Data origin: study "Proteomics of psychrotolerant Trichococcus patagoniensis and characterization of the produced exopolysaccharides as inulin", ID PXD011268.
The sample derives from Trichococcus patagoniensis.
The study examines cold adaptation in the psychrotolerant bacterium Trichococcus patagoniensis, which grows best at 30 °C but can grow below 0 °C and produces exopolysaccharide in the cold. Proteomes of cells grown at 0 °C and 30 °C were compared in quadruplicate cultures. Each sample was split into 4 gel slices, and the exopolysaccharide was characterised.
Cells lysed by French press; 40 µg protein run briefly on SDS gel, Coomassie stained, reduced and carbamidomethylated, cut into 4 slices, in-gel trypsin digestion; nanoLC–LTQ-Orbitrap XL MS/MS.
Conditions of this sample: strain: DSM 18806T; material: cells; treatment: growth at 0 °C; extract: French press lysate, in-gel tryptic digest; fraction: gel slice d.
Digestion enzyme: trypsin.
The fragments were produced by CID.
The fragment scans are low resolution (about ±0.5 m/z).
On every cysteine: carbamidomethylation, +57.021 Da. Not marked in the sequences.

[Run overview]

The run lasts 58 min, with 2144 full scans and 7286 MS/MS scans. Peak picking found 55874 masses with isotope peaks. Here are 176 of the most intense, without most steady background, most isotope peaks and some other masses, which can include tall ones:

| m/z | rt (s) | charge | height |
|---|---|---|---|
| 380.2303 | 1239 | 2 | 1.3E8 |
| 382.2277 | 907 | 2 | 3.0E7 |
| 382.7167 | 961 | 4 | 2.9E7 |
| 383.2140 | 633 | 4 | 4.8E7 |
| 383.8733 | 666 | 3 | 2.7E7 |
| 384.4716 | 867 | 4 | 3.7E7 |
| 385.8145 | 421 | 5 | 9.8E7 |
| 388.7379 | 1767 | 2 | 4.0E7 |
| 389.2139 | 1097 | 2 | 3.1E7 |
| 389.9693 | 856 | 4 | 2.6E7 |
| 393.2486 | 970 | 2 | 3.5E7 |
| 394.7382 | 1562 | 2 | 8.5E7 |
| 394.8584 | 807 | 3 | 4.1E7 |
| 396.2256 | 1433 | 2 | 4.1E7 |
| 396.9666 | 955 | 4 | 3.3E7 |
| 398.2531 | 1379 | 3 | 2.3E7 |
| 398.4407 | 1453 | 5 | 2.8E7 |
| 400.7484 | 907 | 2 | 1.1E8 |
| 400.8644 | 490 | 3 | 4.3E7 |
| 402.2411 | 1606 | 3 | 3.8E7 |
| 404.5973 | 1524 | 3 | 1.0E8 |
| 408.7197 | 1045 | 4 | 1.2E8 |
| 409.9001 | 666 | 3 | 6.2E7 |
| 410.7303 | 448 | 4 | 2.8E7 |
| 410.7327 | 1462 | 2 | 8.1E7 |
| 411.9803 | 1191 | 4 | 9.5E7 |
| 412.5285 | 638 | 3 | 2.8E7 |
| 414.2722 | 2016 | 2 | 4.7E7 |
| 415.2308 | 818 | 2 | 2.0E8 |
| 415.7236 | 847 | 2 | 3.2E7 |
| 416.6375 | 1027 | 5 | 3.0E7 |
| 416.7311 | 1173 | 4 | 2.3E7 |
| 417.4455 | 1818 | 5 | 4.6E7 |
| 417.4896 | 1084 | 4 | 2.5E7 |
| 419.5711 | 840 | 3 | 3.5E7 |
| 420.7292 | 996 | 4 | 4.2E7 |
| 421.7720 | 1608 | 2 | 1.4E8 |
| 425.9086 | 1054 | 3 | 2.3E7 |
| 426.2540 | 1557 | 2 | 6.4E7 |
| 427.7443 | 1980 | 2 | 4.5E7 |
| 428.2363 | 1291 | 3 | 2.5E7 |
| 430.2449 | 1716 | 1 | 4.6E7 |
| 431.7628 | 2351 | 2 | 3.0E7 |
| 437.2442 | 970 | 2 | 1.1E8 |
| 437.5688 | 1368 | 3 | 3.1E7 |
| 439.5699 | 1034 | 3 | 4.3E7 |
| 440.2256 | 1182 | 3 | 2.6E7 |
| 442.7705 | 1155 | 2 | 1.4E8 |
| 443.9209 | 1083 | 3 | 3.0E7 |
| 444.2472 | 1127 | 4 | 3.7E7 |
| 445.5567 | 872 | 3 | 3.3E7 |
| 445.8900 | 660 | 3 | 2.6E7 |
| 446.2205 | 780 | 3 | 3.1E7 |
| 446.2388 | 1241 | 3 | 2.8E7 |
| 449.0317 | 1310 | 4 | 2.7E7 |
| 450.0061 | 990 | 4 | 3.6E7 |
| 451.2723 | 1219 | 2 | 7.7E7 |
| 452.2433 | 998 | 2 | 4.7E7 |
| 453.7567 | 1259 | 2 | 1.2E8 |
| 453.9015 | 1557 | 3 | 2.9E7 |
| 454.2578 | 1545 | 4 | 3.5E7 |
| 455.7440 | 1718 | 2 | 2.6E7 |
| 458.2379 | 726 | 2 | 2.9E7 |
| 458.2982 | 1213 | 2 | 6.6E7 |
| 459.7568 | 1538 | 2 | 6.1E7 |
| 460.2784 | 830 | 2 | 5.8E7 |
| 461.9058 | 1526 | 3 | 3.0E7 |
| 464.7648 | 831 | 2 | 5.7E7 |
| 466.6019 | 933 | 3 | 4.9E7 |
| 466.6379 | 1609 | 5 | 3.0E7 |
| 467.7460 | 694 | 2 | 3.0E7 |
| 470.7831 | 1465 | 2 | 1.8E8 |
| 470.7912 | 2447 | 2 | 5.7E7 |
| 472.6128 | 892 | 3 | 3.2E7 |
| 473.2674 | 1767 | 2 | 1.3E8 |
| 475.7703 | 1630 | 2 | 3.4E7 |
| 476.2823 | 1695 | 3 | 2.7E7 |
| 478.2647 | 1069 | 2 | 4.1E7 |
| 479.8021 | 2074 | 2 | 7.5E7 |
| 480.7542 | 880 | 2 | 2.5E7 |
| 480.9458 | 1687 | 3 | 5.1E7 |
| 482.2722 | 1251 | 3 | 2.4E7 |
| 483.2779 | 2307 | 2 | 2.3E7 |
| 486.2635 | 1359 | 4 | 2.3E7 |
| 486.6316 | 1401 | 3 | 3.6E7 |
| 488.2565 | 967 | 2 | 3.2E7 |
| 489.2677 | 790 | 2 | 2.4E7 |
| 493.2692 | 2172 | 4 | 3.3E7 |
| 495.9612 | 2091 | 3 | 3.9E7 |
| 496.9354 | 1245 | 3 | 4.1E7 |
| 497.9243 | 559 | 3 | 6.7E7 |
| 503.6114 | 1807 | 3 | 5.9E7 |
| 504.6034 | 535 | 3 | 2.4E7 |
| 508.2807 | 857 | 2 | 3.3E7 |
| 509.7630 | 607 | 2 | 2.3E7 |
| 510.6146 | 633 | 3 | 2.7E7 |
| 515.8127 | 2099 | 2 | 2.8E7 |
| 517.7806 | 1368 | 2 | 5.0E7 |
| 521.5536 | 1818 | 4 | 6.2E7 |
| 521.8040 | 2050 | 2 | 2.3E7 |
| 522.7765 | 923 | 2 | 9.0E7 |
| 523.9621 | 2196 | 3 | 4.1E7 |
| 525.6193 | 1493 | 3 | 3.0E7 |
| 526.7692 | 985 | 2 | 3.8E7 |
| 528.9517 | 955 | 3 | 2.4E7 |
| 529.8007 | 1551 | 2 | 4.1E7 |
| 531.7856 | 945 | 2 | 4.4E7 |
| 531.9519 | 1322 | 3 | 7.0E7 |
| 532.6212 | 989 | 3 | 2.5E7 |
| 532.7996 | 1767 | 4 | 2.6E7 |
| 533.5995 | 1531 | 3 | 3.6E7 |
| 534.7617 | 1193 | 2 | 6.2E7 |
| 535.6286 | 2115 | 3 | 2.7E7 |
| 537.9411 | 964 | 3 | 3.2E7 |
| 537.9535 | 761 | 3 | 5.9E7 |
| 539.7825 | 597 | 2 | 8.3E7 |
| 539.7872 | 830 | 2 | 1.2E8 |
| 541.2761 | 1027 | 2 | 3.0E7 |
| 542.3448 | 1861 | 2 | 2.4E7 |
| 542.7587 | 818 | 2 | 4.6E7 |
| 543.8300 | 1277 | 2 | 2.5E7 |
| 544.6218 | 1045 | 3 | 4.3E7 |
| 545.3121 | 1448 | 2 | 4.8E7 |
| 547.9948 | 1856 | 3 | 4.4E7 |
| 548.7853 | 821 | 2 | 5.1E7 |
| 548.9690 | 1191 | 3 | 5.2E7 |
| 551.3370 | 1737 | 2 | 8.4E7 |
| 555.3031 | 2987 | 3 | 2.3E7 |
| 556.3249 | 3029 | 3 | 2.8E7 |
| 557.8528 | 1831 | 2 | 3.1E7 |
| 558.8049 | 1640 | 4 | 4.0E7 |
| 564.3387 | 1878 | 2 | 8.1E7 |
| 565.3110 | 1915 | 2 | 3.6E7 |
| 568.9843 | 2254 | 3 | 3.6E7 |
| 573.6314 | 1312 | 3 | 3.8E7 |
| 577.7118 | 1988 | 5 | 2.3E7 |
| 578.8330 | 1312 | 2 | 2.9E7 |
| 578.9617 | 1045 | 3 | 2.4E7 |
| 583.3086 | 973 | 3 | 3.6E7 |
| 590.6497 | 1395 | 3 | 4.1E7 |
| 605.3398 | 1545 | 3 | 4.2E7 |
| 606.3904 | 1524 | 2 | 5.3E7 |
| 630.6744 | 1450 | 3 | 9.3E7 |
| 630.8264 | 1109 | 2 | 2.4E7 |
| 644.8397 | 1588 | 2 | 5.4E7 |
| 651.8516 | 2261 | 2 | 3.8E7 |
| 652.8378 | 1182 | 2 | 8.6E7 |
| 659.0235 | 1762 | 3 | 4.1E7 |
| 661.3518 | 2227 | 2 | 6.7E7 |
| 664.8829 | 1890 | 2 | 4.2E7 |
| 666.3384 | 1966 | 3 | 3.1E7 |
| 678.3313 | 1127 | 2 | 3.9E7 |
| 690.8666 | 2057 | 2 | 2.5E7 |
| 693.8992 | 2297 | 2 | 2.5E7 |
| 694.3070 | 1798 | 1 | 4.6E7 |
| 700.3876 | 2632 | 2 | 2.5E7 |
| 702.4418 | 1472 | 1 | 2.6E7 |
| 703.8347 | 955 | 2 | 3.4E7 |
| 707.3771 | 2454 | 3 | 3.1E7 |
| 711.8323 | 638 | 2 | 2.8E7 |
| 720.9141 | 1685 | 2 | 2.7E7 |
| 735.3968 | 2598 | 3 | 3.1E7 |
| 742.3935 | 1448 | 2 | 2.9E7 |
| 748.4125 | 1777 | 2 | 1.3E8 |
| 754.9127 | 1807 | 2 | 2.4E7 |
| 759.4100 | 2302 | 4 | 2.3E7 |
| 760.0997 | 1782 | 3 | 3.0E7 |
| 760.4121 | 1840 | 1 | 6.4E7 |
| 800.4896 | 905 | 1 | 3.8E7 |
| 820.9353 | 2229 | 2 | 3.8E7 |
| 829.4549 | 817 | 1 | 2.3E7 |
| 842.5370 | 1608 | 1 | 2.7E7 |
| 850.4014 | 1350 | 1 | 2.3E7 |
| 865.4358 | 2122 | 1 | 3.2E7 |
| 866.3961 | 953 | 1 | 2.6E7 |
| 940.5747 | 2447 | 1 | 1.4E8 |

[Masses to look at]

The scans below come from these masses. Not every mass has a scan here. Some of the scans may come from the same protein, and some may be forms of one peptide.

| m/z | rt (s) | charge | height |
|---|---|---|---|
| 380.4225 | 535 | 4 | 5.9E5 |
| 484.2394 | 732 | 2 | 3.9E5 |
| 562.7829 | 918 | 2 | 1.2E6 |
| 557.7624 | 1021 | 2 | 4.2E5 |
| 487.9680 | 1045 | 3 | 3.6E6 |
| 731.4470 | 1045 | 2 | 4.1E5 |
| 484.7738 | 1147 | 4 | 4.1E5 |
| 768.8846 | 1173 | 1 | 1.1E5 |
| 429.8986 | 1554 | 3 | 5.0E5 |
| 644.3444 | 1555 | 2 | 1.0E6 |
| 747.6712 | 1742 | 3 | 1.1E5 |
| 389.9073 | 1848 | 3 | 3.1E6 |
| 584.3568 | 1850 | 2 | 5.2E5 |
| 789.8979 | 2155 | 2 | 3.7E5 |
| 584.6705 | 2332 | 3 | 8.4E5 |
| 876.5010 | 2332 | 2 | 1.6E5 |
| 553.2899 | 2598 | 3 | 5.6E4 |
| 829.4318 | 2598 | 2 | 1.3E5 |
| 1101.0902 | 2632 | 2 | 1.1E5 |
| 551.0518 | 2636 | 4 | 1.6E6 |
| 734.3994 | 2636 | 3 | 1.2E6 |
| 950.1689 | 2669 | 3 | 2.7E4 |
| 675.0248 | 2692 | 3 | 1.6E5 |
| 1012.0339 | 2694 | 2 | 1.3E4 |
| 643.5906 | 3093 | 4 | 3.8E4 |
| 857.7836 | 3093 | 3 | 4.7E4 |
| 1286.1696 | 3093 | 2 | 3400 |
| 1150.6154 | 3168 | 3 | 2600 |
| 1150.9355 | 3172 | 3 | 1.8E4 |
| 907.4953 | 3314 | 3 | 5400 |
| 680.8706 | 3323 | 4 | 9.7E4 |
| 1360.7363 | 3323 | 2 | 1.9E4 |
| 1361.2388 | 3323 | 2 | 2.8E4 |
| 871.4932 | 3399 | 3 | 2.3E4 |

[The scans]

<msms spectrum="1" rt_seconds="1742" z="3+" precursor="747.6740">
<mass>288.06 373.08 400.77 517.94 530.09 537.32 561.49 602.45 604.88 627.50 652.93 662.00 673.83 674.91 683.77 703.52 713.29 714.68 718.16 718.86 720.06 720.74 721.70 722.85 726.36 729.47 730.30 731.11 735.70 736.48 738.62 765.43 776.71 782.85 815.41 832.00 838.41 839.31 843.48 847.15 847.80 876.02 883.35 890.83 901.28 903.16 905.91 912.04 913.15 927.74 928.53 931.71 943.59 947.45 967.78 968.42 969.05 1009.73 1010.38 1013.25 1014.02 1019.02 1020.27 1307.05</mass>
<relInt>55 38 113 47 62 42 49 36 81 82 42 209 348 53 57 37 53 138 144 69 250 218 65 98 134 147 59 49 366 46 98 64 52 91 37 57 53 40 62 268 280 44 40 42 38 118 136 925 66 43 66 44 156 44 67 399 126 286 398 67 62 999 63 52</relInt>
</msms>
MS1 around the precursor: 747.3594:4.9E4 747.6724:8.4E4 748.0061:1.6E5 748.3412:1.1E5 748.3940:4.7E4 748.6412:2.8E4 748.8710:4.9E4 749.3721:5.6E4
Assignment: GM(+15.99)TLEEEINSSNEHYLSSGK, secure, 99%
Protein: Holliday junction resolvase RecU (recU, A0A2T5ILM5)
Fragment annotation:
b3-H2O: 288.06
y11²⁺: 604.88
y12²⁺: 662.00
y18-H2O³⁺: 673.83
y13²⁺: 718.16
y14²⁺: 782.85
y15²⁺: 847.80
b15²⁺: 876.02
y16²⁺: 912.04
y17²⁺: 968.42
y18²⁺: 1019.02

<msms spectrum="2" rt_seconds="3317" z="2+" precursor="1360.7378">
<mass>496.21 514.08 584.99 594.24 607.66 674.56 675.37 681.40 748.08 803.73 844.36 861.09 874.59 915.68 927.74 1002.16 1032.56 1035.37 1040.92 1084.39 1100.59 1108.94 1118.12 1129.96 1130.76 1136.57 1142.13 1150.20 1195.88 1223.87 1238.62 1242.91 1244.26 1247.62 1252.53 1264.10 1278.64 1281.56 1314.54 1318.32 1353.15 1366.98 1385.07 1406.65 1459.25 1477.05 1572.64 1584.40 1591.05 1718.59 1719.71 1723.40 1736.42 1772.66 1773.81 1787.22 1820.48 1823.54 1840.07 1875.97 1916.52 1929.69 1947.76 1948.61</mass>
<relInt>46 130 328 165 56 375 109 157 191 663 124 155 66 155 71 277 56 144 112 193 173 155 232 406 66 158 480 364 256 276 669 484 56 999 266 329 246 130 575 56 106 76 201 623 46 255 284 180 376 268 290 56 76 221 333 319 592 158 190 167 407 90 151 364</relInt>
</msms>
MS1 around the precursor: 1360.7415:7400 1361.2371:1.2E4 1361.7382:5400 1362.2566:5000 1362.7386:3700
Assignment: LLPIGYFGSSTGAAAALQSAAVLGDEIK, secure, 99%
Protein: Dienelactone hydrolase family protein (C8U37_1053, A0A2T5IMT1)
Fragment annotation:
y8: 844.36
b8: 861.09
y10: 1002.16
y22²⁺: 1032.56
b10: 1035.37
b11: 1136.57
y26²⁺: 1247.62
y13: 1314.54
b15: 1406.65
b17-H2O: 1572.64
b18: 1718.59
b18 isotope: 1719.71
y19: 1772.66
y21: 1916.52
b21-H2O: 1929.69
b21: 1947.76

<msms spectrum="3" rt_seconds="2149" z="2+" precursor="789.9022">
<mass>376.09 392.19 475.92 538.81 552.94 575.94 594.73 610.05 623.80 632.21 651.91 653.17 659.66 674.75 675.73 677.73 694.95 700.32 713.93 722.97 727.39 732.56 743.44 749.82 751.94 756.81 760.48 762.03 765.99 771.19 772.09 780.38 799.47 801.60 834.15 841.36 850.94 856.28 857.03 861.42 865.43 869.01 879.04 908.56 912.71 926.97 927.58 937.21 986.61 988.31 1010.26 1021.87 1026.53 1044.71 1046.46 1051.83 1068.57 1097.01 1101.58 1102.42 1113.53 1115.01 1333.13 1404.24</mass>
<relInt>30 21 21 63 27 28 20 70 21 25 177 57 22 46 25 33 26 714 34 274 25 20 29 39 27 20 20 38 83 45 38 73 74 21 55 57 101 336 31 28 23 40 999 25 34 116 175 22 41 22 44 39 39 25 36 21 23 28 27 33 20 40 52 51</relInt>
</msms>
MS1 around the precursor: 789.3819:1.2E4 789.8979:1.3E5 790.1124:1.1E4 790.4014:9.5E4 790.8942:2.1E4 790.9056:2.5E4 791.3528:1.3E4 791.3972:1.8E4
Assignment: IM(+31.99)FEVAGVPEEVAR, outside chance, 35%; something unlisted, favoured, 65%
Protein: Large ribosomal subunit protein uL16 (rplP, A0A2T5IP78), if the peptide is right
Fragment annotation:
y12²⁺ or b5: 651.91
y6: 700.32
b6: 722.97
b7: 780.38
y7: 799.47
y8: 856.28
b8-H2O: 861.42
b8: 879.04
y9: 927.58
y10: 1026.53

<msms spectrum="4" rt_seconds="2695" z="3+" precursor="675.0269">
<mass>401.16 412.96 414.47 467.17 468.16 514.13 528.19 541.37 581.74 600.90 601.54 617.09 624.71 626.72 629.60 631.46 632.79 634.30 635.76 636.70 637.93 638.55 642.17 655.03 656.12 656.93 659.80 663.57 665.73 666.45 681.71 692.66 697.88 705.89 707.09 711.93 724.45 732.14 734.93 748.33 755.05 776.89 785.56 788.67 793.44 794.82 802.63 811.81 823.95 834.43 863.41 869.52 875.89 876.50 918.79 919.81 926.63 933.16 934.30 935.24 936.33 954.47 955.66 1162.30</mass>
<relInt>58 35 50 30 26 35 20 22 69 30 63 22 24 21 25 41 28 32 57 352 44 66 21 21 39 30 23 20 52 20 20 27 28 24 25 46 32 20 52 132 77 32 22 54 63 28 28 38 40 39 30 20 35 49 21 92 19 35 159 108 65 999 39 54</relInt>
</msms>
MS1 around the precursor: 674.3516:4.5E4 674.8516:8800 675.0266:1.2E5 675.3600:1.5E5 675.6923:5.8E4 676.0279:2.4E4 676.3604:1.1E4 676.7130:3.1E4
Assignment: LAGNDYTKLGEIFSLERP, secure, 99%
Protein: Flavin reductase (DIM6/NTAB) family NADH-FMN oxidoreductase RutF (C8U37_105128, A0A2T5IN76)
Fragment annotation:
y3: 401.16
y4: 514.13
b6: 634.30
b17³⁺: 636.70
y6: 748.33
y13²⁺: 776.89
y14²⁺: 834.43
b8: 863.41
y16²⁺: 919.81
b17²⁺: 954.47

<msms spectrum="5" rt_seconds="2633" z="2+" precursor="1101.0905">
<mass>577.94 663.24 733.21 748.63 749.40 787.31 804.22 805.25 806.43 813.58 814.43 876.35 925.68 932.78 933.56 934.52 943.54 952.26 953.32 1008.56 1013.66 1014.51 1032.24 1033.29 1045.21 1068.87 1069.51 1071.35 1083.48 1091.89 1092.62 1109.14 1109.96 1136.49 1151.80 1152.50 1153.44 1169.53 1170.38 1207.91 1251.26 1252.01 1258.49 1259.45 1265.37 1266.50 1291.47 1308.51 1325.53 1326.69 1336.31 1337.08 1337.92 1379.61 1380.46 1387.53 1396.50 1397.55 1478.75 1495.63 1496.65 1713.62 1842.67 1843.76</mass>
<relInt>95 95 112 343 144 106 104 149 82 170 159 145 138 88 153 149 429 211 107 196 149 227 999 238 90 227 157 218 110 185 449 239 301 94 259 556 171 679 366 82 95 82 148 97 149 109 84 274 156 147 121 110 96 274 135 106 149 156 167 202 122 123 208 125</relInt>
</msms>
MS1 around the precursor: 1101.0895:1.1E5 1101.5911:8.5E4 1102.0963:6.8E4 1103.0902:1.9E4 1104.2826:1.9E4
Assignment: GKIMFEVAGVPEEVAREALR, secure, 99%
Protein: Large ribosomal subunit protein uL16 (rplP, A0A2T5IP78)
Fragment annotation:
y12²⁺: 663.24
y14²⁺: 748.63
b7-H2O: 787.31
b7: 805.25
b7 isotope: 806.43
b8: 876.35
b9: 933.56
y8: 943.54
y18²⁺: 1008.56
b10-H2O: 1014.51
b10: 1032.24
b10 isotope: 1033.29
precursor-H2O²⁺: 1091.89
y10-NH3: 1152.50
y10-NH3 isotope: 1153.44
y10: 1169.53
y10 isotope: 1170.38
b12: 1258.49
b12 isotope: 1259.45
y12-NH3: 1308.51
y12: 1325.53
y12 isotope: 1326.69
y13-NH3: 1379.61
y13-NH3 isotope: 1380.46
b13: 1387.53
y13: 1396.50
y13 isotope: 1397.55
y14-NH3: 1478.75
y14: 1495.63
y14 isotope: 1496.65
b16: 1713.62
b17: 1842.67
b17 isotope: 1843.76

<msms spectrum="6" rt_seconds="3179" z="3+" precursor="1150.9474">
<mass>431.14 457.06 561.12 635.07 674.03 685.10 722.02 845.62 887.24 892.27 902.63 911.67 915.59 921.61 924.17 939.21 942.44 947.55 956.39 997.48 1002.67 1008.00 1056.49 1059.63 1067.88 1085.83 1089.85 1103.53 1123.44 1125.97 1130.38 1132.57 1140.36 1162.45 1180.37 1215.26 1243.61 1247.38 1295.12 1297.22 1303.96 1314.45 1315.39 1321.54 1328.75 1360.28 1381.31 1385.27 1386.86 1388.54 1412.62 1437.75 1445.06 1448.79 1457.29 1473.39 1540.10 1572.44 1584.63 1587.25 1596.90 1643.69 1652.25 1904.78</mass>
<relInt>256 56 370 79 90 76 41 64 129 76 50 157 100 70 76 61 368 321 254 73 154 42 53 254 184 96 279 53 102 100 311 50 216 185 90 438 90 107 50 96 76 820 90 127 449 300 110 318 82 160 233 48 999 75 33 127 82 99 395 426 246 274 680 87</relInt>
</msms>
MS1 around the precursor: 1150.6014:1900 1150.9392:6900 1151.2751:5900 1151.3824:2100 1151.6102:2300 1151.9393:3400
Assignment: QQDETKLLPIGYFGSSTGAAAALQSAAVLGDEIK selected as M+1, secure, 99%
Protein: Dienelactone hydrolase family protein (C8U37_1053, A0A2T5IMT1)
Fragment annotation:
y5: 561.12
y6: 674.03
y19²⁺: 887.24
y9: 915.59
b17-H2O²⁺: 924.17
b8-NH3: 939.21
b8: 956.39
b19²⁺: 997.48
y11: 1130.38
y12: 1243.61
y26²⁺: 1247.38
y13: 1314.45
y13 isotope: 1315.39
y28²⁺: 1360.28
y14: 1385.27
b28²⁺: 1388.54
b29²⁺: 1445.06
b30²⁺: 1473.39
y31²⁺: 1540.10
y17: 1584.63
b32-NH3²⁺ or b32-H2O²⁺: 1587.25
y32²⁺: 1596.90
b33-NH3²⁺ or b33-H2O²⁺: 1643.69
b33²⁺: 1652.25
b18-H2O: 1904.78

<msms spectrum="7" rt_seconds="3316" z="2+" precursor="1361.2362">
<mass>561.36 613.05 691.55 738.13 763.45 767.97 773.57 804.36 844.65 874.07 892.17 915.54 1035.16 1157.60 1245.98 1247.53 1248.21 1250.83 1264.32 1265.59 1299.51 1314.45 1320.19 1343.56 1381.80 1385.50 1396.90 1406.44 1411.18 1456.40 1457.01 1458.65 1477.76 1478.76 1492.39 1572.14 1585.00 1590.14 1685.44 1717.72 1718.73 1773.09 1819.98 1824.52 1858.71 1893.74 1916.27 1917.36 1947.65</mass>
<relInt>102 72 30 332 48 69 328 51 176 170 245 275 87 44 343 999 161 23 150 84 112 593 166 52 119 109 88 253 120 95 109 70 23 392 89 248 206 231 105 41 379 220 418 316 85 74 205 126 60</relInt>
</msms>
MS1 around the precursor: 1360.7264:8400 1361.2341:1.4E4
Assignment: LLPIGYFGSSTGAAAALQSAAVLGDEIK selected as M+1, secure, 99%
Protein: Dienelactone hydrolase family protein (C8U37_1053, A0A2T5IMT1)
Fragment annotation:
y5: 561.36
y7: 773.57
b7: 804.36
y8: 844.65
y9: 915.54
y26²⁺: 1247.53
y13: 1314.45
y15: 1457.01
b16: 1477.76
y17: 1585.00
b18: 1718.73
y19: 1773.09

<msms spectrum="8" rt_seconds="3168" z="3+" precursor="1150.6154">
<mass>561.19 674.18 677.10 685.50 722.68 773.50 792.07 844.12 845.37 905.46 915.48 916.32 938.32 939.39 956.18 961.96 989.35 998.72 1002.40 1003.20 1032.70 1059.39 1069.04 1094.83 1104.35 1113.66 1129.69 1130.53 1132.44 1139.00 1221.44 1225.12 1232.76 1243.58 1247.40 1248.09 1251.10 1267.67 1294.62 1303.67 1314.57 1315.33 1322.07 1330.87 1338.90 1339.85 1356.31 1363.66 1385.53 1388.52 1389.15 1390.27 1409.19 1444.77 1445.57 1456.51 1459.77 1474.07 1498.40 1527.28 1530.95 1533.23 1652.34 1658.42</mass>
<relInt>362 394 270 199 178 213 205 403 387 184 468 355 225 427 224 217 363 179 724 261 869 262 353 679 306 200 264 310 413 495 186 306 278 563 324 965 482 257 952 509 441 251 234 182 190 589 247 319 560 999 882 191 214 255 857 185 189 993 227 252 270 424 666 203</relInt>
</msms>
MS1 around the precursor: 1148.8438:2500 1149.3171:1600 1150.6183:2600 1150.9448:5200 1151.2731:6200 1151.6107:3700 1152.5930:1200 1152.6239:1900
Compared with scan 2, the neutral mass is about 729.36 Da heavier. Recurring here: scan 2's y8, y10, y13 and y26²⁺.
Assignment: QQDETKLLPIGYFGSSTGAAAALQSAAVLGDEIK, probable, 90%
Protein: Dienelactone hydrolase family protein (C8U37_1053, A0A2T5IMT1)
Fragment annotation:
y5: 561.19
y6: 674.18
y7: 773.50
y8: 844.12
y9: 915.48
b8-H2O: 938.32
b8: 956.18
b18²⁺: 961.96
y10: 1002.40
y22²⁺ or b20²⁺: 1032.70
b21-H2O²⁺ or y32-H2O³⁺: 1059.39
b22²⁺: 1104.35
y11: 1130.53
b24²⁺: 1225.12
y12: 1243.58
y26²⁺: 1248.09
b26²⁺: 1303.67
y13: 1314.57
b27²⁺: 1338.90
y14: 1385.53
b28²⁺: 1388.52
b29²⁺: 1445.57
y15: 1456.51
b30²⁺: 1474.07
b31²⁺ or y31-H2O²⁺: 1530.95
b33²⁺: 1652.34

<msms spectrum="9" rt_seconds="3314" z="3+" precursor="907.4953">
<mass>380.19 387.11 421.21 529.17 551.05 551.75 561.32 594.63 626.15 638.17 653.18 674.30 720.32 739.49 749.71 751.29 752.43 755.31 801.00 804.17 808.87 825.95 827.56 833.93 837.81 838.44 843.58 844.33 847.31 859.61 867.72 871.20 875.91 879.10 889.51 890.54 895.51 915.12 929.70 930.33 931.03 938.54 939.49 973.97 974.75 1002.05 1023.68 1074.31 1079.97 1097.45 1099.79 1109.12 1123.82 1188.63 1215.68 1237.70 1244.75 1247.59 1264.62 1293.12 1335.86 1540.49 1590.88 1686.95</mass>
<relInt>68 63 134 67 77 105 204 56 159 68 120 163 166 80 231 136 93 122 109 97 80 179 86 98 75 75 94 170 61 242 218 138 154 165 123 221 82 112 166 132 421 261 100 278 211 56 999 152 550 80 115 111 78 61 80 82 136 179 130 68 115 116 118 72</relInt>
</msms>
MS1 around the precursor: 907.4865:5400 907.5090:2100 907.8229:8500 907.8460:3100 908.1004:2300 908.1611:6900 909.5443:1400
Compared with scan 8, this peptide measures about 729.36 Da lighter. Shared peaks include that scan's y5, y6, y8 and y26²⁺. Shifted by that mass, divided by the ion's charge: that scan's b22²⁺ to 739.49 (b16²⁺ here), b30²⁺ to 1109.12 (b24²⁺ here).
Assignment: LLPIGYFGSSTGAAAALQSAAVLGDEIK, probable, 90%
Protein: Dienelactone hydrolase family protein (C8U37_1053, A0A2T5IMT1)
Fragment annotation:
y7²⁺: 387.11
y5: 561.32
y6: 674.30
b16²⁺: 739.49
y7-H2O or y16-H2O²⁺: 755.31
y18²⁺: 843.58
y8: 844.33
y22-H2O²⁺ or b22²⁺: 1023.68
b24²⁺: 1109.12
y26²⁺: 1247.59
b13: 1264.62
b17: 1590.88

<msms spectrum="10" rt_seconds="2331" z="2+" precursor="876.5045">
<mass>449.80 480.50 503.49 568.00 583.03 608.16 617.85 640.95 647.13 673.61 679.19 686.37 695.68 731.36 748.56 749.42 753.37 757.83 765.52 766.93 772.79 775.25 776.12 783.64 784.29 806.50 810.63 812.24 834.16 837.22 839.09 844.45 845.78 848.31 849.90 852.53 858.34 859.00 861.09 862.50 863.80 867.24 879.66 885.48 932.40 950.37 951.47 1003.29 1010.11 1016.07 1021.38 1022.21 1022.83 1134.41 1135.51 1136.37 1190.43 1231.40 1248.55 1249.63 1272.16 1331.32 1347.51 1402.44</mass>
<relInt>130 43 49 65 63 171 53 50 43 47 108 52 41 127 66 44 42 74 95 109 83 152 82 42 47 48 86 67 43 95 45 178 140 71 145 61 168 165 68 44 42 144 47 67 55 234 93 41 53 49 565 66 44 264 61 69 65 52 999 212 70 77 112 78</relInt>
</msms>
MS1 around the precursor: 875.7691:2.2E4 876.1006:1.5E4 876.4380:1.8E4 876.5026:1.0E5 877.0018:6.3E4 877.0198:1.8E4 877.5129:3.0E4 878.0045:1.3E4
Assignment: TTTTVNLAASLAYLGKK, secure, 99%
Protein: Sporulation initiation inhibitor protein Soj (C8U37_11312, A0A2T5IIF2)
Fragment annotation:
y5: 608.16
y6: 679.19
b7: 731.36
y7-NH3 or y15²⁺: 775.25
b8-H2O: 784.29
precursor-H2O²⁺: 867.24
y9: 950.37
y9 isotope: 951.47
y10: 1021.38
y10 isotope: 1022.21
y11: 1134.41
y11 isotope: 1135.51
y12: 1248.55
y12 isotope: 1249.63
y13: 1347.51

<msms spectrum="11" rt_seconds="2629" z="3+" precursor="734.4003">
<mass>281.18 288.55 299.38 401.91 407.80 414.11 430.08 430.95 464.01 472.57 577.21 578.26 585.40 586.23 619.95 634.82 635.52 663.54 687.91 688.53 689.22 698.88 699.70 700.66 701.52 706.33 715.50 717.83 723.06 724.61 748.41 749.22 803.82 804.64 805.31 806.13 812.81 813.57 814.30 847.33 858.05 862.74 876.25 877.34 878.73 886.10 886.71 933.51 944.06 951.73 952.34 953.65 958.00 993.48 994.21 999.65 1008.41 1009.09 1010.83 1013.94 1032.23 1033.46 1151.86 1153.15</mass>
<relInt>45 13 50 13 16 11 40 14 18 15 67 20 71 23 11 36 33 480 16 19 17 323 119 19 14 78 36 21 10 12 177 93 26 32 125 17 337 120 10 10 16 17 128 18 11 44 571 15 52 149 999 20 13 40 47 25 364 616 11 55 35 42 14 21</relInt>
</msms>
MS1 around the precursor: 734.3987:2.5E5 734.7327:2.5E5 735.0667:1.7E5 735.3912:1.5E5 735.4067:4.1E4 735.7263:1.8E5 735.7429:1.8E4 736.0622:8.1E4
Same neutral mass as scan 5, in a different charge state and at about the same time. Recurring here: that scan's b7, b8, y12²⁺, y14²⁺ and y18²⁺.
Assignment: GKIMFEVAGVPEEVAREALR, secure, 99%
Protein: Large ribosomal subunit protein uL16 (rplP, A0A2T5IP78)
Fragment annotation:
b3-H2O: 281.18
b4: 430.08
b4 isotope: 430.95
b5: 577.21
b5 isotope: 578.26
y11²⁺: 634.82
y12²⁺: 663.54
y13²⁺: 698.88
b6: 706.33
y14²⁺: 748.41
y15-H2O²⁺: 803.82
b7: 805.31
b7 isotope: 806.13
y15²⁺: 812.81
b8: 876.25
b8 isotope: 877.34
y16²⁺: 886.71
y17²⁺: 952.34
y18²⁺: 1008.41
b19²⁺: 1013.94

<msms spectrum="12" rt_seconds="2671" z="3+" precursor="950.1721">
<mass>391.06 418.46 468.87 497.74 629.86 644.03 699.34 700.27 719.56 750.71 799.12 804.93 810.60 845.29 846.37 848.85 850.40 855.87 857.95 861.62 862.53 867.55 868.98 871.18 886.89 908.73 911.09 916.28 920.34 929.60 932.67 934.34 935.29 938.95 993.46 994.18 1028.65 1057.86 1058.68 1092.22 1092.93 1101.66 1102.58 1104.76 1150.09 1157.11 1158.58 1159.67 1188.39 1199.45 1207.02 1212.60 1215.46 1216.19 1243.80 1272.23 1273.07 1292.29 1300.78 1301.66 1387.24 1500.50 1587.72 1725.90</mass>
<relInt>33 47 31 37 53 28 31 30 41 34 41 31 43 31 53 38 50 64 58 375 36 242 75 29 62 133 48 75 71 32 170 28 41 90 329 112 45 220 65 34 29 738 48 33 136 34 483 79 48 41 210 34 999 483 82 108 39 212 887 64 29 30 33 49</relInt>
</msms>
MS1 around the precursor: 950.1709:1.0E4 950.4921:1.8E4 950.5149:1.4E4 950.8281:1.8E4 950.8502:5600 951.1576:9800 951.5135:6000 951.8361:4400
Assignment: TFGLNNSEGLTTLLTSPDKEAADVINK, probable, 90%
Protein: Tyrosine-protein kinase CpsD (C8U37_102132, A0A2T5IQE0)
Fragment annotation:
b8-H2O: 845.29
b8-NH3: 846.37
y16²⁺: 857.95
y25-H2O³⁺: 861.62
y25³⁺: 867.55
y17²⁺: 908.73
b9: 920.34
y19²⁺: 993.46
y20²⁺: 1057.86
y21²⁺: 1101.66
y22-NH3²⁺ or y22-H2O²⁺: 1150.09
y22²⁺: 1158.58
y11: 1199.45
y23-H2O²⁺ or y23-NH3²⁺: 1207.02
y23²⁺: 1215.46
y24²⁺: 1272.23
y25²⁺: 1300.78

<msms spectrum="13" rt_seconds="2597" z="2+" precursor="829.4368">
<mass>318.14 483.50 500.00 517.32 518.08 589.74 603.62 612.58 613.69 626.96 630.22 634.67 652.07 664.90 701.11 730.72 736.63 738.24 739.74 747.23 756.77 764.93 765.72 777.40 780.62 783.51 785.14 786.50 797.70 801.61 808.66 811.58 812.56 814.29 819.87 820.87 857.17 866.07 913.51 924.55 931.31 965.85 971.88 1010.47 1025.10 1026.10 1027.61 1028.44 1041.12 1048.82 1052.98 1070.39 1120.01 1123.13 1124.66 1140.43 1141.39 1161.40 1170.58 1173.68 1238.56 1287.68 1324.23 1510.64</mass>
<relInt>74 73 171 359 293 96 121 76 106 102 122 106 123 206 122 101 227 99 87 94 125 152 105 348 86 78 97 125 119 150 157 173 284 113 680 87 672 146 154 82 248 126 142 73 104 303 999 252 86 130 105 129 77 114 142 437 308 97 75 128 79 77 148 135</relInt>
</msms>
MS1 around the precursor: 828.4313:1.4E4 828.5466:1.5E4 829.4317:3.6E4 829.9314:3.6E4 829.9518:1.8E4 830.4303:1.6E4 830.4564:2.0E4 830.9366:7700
Assignment: SSDDILGLNILNNNR, probable, 90%
Protein: Histidine triad (HIT) family protein (C8U37_10139, A0A2T5IQU2)
Fragment annotation:
b5-H2O or y4-NH3: 500.00
y4: 517.32
y5: 630.22
b8-H2O: 783.51
y7: 857.17
y9: 1027.61
y10: 1140.43
y10 isotope: 1141.39
b12-NH3: 1238.56

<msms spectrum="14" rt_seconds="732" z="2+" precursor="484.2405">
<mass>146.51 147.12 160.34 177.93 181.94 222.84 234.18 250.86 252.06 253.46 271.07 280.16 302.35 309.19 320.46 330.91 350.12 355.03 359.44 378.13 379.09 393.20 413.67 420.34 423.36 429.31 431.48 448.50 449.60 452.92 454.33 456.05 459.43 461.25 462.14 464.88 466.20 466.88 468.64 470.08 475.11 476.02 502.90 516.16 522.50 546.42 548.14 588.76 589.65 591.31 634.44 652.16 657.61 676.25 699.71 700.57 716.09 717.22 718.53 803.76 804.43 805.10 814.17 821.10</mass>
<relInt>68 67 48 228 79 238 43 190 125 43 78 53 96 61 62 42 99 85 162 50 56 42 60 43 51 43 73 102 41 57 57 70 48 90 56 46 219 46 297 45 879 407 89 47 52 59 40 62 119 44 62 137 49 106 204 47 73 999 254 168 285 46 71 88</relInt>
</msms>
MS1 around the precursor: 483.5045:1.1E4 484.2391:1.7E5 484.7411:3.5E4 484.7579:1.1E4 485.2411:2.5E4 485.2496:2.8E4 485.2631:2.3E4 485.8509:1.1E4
Assignment: YSQEELAK, outside chance, 35%; something unlisted, favoured, 65%
Protein: Histidine triad (HIT) family protein (C8U37_10139, A0A2T5IQU2), if the peptide is right
Fragment annotation:
y1: 147.12
a2: 222.84
b2: 250.86
y6²⁺: 359.44
b3: 379.09
precursor-H2O²⁺: 475.11
y6: 717.22
y7: 804.43
b7: 821.10

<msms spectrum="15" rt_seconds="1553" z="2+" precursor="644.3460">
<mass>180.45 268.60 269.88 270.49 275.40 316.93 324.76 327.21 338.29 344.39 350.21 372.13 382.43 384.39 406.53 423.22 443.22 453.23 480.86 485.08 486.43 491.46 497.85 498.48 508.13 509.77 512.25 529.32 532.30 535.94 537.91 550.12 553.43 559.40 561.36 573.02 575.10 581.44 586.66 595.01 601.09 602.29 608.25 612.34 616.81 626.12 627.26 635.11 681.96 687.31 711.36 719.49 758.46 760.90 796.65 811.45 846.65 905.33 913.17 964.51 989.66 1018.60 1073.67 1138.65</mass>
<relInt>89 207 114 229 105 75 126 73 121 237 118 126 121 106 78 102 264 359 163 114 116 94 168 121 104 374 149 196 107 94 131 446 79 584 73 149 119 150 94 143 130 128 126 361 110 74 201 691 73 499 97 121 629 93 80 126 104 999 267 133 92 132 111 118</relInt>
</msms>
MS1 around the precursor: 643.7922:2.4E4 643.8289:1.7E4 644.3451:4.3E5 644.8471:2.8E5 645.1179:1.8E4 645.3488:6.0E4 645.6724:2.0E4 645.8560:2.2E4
Assignment: GLVIFAHGSGSSR, secure, 99%
Protein: Dienelactone hydrolase family protein (C8U37_1053, A0A2T5IMT1)
Fragment annotation:
y7²⁺: 344.39
y4: 406.53
y9²⁺: 453.23
y10²⁺: 509.77
b5-H2O: 512.25
y6-H2O: 532.30
y6: 550.12
y11²⁺: 559.40
precursor-H2O²⁺: 635.11
y7: 687.31
y8: 758.46
y9: 905.33
y10: 1018.60

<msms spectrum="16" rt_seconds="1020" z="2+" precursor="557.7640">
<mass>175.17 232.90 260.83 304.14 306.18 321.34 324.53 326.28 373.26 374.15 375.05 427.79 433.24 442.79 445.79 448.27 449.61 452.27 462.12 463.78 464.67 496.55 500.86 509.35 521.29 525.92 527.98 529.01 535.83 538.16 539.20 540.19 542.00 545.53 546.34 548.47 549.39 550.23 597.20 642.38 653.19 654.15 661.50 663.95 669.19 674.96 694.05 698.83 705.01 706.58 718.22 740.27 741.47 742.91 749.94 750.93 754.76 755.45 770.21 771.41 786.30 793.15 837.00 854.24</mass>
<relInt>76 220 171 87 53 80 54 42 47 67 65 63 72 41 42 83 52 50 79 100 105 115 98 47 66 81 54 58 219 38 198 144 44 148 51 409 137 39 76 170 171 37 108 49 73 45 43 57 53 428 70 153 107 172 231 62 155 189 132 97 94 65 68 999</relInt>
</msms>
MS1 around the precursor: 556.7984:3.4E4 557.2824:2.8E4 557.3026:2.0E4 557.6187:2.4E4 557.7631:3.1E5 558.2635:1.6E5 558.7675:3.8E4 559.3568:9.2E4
Assignment: FINSGYEER, secure, 99%
Protein: Acyl-CoA hydrolase (C8U37_1295, A0A2T5I952)
Fragment annotation:
y1: 175.17
a2: 232.90
b2: 260.83
y2: 304.14
y3: 433.24
b4: 462.12
precursor-H2O²⁺: 548.47
y5: 653.19
y5 isotope: 654.15
y6: 740.27
b7-H2O: 793.15
y7: 854.24

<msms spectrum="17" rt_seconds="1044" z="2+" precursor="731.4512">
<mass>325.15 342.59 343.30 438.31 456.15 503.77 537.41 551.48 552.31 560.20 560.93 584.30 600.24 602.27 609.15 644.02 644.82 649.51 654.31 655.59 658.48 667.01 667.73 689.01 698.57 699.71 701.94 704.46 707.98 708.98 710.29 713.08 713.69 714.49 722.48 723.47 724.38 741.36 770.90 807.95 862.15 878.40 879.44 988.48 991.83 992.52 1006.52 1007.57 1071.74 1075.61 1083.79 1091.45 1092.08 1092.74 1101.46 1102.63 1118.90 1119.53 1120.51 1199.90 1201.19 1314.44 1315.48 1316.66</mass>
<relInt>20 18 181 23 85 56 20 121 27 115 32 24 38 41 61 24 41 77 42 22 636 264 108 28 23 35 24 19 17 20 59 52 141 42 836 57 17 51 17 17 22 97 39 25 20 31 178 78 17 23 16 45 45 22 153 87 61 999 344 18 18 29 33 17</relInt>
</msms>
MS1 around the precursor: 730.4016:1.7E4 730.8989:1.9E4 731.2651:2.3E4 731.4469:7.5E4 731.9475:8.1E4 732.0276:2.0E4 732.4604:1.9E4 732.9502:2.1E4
Assignment: EALRLASHKLPVK, secure, 99%
Protein: Large ribosomal subunit protein uL16 (rplP, A0A2T5IP78)
Fragment annotation:
y3-H2O: 325.15
y3: 343.30
y4-H2O: 438.31
y4: 456.15
b10-H2O²⁺: 551.48
b10²⁺: 560.20
y5: 584.30
b6: 654.31
b12²⁺: 658.48
y12²⁺: 667.01
precursor-H2O²⁺: 722.48
b7: 741.36
b8: 878.40
b9-H2O: 988.48
y9: 992.52
b9: 1006.52
b9 isotope: 1007.57
b10-H2O: 1101.46
b10-H2O isotope: 1102.63
b10: 1119.53
b10 isotope: 1120.51

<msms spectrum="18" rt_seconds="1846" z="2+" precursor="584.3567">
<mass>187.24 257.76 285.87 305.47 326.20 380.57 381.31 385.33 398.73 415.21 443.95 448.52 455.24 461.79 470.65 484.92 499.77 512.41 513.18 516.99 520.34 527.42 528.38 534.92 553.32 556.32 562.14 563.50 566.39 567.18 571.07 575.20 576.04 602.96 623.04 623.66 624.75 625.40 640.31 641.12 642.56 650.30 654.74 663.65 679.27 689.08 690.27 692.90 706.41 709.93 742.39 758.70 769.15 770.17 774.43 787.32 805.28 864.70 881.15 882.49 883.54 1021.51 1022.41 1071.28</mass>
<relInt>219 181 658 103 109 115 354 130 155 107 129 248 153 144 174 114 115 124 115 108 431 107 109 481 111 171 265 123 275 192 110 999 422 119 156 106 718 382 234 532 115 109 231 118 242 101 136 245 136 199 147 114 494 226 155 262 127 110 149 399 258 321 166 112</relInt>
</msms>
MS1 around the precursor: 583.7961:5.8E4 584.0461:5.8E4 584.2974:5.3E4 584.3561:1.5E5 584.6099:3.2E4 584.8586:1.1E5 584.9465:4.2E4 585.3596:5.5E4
Assignment: VWIKIFPHK, secure, 98%
Protein: Large ribosomal subunit protein uL16 (rplP, A0A2T5IP78)
Fragment annotation:
b2: 285.87
y3: 381.31
y8²⁺: 534.92
precursor-H2O²⁺: 575.20
b5: 640.31
y5: 641.12
y6: 769.15
y6 isotope: 770.17
b6: 787.32
y7: 882.49
y7 isotope: 883.54
b8: 1021.51
b8 isotope: 1022.41

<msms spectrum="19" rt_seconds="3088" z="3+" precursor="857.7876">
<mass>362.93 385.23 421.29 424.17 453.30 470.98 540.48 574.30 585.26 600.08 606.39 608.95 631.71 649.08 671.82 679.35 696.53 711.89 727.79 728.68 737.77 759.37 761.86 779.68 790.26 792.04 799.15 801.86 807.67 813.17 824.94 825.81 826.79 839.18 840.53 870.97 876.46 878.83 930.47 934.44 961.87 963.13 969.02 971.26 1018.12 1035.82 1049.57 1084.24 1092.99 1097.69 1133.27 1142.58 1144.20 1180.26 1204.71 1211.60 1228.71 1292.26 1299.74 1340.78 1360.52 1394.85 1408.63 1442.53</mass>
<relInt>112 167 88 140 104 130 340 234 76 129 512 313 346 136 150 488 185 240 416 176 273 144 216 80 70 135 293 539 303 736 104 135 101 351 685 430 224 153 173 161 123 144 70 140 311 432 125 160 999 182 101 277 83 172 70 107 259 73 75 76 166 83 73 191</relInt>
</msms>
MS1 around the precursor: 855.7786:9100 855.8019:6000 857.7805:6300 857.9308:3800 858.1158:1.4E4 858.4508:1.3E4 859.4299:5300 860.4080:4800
Assignment: ADVEKDIYDVLVNQEPIENVIR, secure, 99%
Protein: Sporulation initiation inhibitor protein Soj (C8U37_11312, A0A2T5IIF2)
Fragment annotation:
y10²⁺: 606.39
b11²⁺: 631.71
b12-H2O²⁺: 671.82
b13²⁺: 737.77
y13²⁺: 761.86
b14²⁺: 801.86
y7: 840.53
b8: 934.44
b18²⁺: 1035.82
b9: 1049.57
b19-H2O²⁺: 1084.24
b19²⁺: 1092.99
y9: 1097.69
b20²⁺: 1142.58
y10: 1211.60
b12: 1360.52

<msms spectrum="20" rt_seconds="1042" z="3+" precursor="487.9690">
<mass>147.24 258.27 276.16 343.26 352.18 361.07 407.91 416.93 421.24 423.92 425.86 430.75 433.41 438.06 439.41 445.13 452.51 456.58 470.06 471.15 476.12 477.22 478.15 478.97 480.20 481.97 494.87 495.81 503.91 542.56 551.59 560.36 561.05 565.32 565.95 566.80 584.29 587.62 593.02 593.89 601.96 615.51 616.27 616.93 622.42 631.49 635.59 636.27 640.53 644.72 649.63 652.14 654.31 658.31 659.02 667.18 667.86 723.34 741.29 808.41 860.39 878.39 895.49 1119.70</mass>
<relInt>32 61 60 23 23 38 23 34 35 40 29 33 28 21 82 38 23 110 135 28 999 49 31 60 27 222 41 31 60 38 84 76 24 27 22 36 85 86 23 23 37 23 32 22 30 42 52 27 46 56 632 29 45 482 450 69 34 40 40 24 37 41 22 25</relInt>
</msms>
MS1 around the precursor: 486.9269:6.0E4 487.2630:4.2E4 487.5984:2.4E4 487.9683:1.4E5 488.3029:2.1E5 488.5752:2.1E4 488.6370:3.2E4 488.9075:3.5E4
The same neutral mass as scan 17, in a different charge state and at about the same time. The peaks in common include scan 17's b6, b7, b8, b10, b10²⁺, b12²⁺, y3 and y5.
Assignment: EALRLASHKLPVK, secure, 99%
Protein: Large ribosomal subunit protein uL16 (rplP, A0A2T5IP78)
Fragment annotation:
y3: 343.26
b4: 470.06
b4 isotope: 471.15
precursor-H2O³⁺: 481.97
b9²⁺: 503.91
b10-H2O²⁺ or b10-NH3²⁺: 551.59
b10²⁺: 560.36
b5-H2O: 565.32
y5: 584.29
y11²⁺: 631.49
b6-H2O: 636.27
b6: 654.31
b12²⁺: 658.31
b7-H2O: 723.34
b7: 741.29
y7: 808.41
b8-H2O: 860.39
b8: 878.39
b10: 1119.70

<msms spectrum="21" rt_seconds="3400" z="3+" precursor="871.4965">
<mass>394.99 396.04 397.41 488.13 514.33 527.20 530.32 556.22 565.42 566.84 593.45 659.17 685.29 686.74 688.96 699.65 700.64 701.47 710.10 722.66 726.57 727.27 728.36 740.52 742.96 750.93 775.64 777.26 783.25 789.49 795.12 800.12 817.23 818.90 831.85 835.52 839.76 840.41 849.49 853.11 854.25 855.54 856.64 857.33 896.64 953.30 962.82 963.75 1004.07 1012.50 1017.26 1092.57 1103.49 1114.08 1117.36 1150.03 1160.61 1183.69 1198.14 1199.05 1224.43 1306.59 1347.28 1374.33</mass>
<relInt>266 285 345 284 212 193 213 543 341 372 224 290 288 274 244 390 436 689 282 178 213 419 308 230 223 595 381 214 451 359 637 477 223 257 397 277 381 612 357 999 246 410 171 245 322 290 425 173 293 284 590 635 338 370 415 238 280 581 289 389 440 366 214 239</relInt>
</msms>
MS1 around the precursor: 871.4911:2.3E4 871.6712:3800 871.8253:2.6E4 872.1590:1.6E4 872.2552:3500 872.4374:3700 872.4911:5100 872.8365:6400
Assignment: no reliable match

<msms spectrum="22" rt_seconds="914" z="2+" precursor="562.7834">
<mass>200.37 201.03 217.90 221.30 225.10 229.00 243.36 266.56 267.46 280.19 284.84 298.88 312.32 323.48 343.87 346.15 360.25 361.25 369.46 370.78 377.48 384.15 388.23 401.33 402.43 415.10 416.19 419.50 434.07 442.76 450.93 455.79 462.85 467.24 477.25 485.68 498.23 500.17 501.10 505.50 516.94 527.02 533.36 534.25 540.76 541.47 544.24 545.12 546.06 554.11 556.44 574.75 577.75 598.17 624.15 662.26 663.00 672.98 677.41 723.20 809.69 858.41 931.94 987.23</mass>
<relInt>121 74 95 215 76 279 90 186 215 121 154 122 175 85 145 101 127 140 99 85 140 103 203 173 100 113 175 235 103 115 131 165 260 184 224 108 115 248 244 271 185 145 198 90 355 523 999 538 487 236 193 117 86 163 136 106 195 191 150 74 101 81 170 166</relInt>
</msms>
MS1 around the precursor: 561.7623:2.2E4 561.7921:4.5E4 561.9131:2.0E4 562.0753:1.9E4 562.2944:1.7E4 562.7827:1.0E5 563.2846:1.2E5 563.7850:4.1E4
Assignment: no reliable match

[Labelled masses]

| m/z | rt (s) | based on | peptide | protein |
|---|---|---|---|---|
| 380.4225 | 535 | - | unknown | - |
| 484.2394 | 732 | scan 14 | YSQEELAK (only a guess) | Histidine triad (HIT) family protein (A0A2T5IQU2), if the peptide is right |
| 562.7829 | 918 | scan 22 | unknown | - |
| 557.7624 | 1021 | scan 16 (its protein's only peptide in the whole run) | FINSGYEER | Acyl-CoA hydrolase (A0A2T5I952) (rests on one peptide) |
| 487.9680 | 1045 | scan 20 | EALRLASHKLPVK | rplP |
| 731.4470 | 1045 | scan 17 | EALRLASHKLPVK | rplP |
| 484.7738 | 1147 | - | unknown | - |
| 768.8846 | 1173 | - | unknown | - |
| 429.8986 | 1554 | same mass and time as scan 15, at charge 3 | GLVIFAHGSGSSR | Dienelactone hydrolase family protein (A0A2T5IMT1) |
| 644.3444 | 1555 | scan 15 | GLVIFAHGSGSSR | Dienelactone hydrolase family protein (A0A2T5IMT1) |
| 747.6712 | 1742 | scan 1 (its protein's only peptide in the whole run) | GM(+15.99)TLEEEINSSNEHYLSSGK | recU (rests on one peptide) |
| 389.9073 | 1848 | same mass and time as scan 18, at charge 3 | VWIKIFPHK | rplP |
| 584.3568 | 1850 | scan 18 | VWIKIFPHK | rplP |
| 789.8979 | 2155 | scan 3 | IM(+31.99)FEVAGVPEEVAR (only a guess) | rplP, if the peptide is right |
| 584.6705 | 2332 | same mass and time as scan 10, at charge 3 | TTTTVNLAASLAYLGKK | Sporulation initiation inhibitor protein Soj (A0A2T5IIF2) |
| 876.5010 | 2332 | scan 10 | TTTTVNLAASLAYLGKK | Sporulation initiation inhibitor protein Soj (A0A2T5IIF2) |
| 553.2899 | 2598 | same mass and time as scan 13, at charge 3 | SSDDILGLNILNNNR | Histidine triad (HIT) family protein (A0A2T5IQU2) |
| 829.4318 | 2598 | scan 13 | SSDDILGLNILNNNR | Histidine triad (HIT) family protein (A0A2T5IQU2) |
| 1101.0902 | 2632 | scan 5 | GKIMFEVAGVPEEVAREALR | rplP |
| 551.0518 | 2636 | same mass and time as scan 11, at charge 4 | GKIMFEVAGVPEEVAREALR | rplP |
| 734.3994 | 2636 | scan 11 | GKIMFEVAGVPEEVAREALR | rplP |
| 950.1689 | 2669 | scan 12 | TFGLNNSEGLTTLLTSPDKEAADVINK | Tyrosine-protein kinase CpsD (A0A2T5IQE0) |
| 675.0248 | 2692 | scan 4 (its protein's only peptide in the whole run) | LAGNDYTKLGEIFSLERP | Flavin reductase (DIM6/NTAB) family NADH-FMN oxidoreductase RutF (A0A2T5IN76) (rests on one peptide) |
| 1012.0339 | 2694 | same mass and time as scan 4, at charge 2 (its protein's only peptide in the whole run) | LAGNDYTKLGEIFSLERP | Flavin reductase (DIM6/NTAB) family NADH-FMN oxidoreductase RutF (A0A2T5IN76) (rests on one peptide) |
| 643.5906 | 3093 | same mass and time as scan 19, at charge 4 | ADVEKDIYDVLVNQEPIENVIR | Sporulation initiation inhibitor protein Soj (A0A2T5IIF2) |
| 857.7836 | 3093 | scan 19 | ADVEKDIYDVLVNQEPIENVIR | Sporulation initiation inhibitor protein Soj (A0A2T5IIF2) |
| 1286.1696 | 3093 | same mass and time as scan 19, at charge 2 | ADVEKDIYDVLVNQEPIENVIR | Sporulation initiation inhibitor protein Soj (A0A2T5IIF2) |
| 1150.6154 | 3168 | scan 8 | QQDETKLLPIGYFGSSTGAAAALQSAAVLGDEIK | Dienelactone hydrolase family protein (A0A2T5IMT1) |
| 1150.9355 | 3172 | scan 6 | QQDETKLLPIGYFGSSTGAAAALQSAAVLGDEIK selected as M+1 | Dienelactone hydrolase family protein (A0A2T5IMT1) |
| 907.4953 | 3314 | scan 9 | LLPIGYFGSSTGAAAALQSAAVLGDEIK | Dienelactone hydrolase family protein (A0A2T5IMT1) |
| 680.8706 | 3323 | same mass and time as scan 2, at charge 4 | LLPIGYFGSSTGAAAALQSAAVLGDEIK | Dienelactone hydrolase family protein (A0A2T5IMT1) |
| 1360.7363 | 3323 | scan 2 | LLPIGYFGSSTGAAAALQSAAVLGDEIK | Dienelactone hydrolase family protein (A0A2T5IMT1) |
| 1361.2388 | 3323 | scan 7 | LLPIGYFGSSTGAAAALQSAAVLGDEIK selected as M+1 | Dienelactone hydrolase family protein (A0A2T5IMT1) |
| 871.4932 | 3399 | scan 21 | unknown | - |

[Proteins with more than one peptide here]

- Scans 2, 6, 7, 8, 9 and 15: 3 peptides of Dienelactone hydrolase family protein (C8U37_1053, A0A2T5IMT1). These scans cover residues 29-41 and 96-129 of its 214 residues.
- Scans 5, 11, 17, 18 and 20: 3 peptides of Large ribosomal subunit protein uL16 (rplP, A0A2T5IP78). These scans cover residues 64-72 and 100-128 of its 144 residues. Scan 3 may belong here too.
- Scans 10 and 19: 2 peptides of Sporulation initiation inhibitor protein Soj (C8U37_11312, A0A2T5IIF2). These scans cover residues 17-33 and 54-75 of its 254 residues.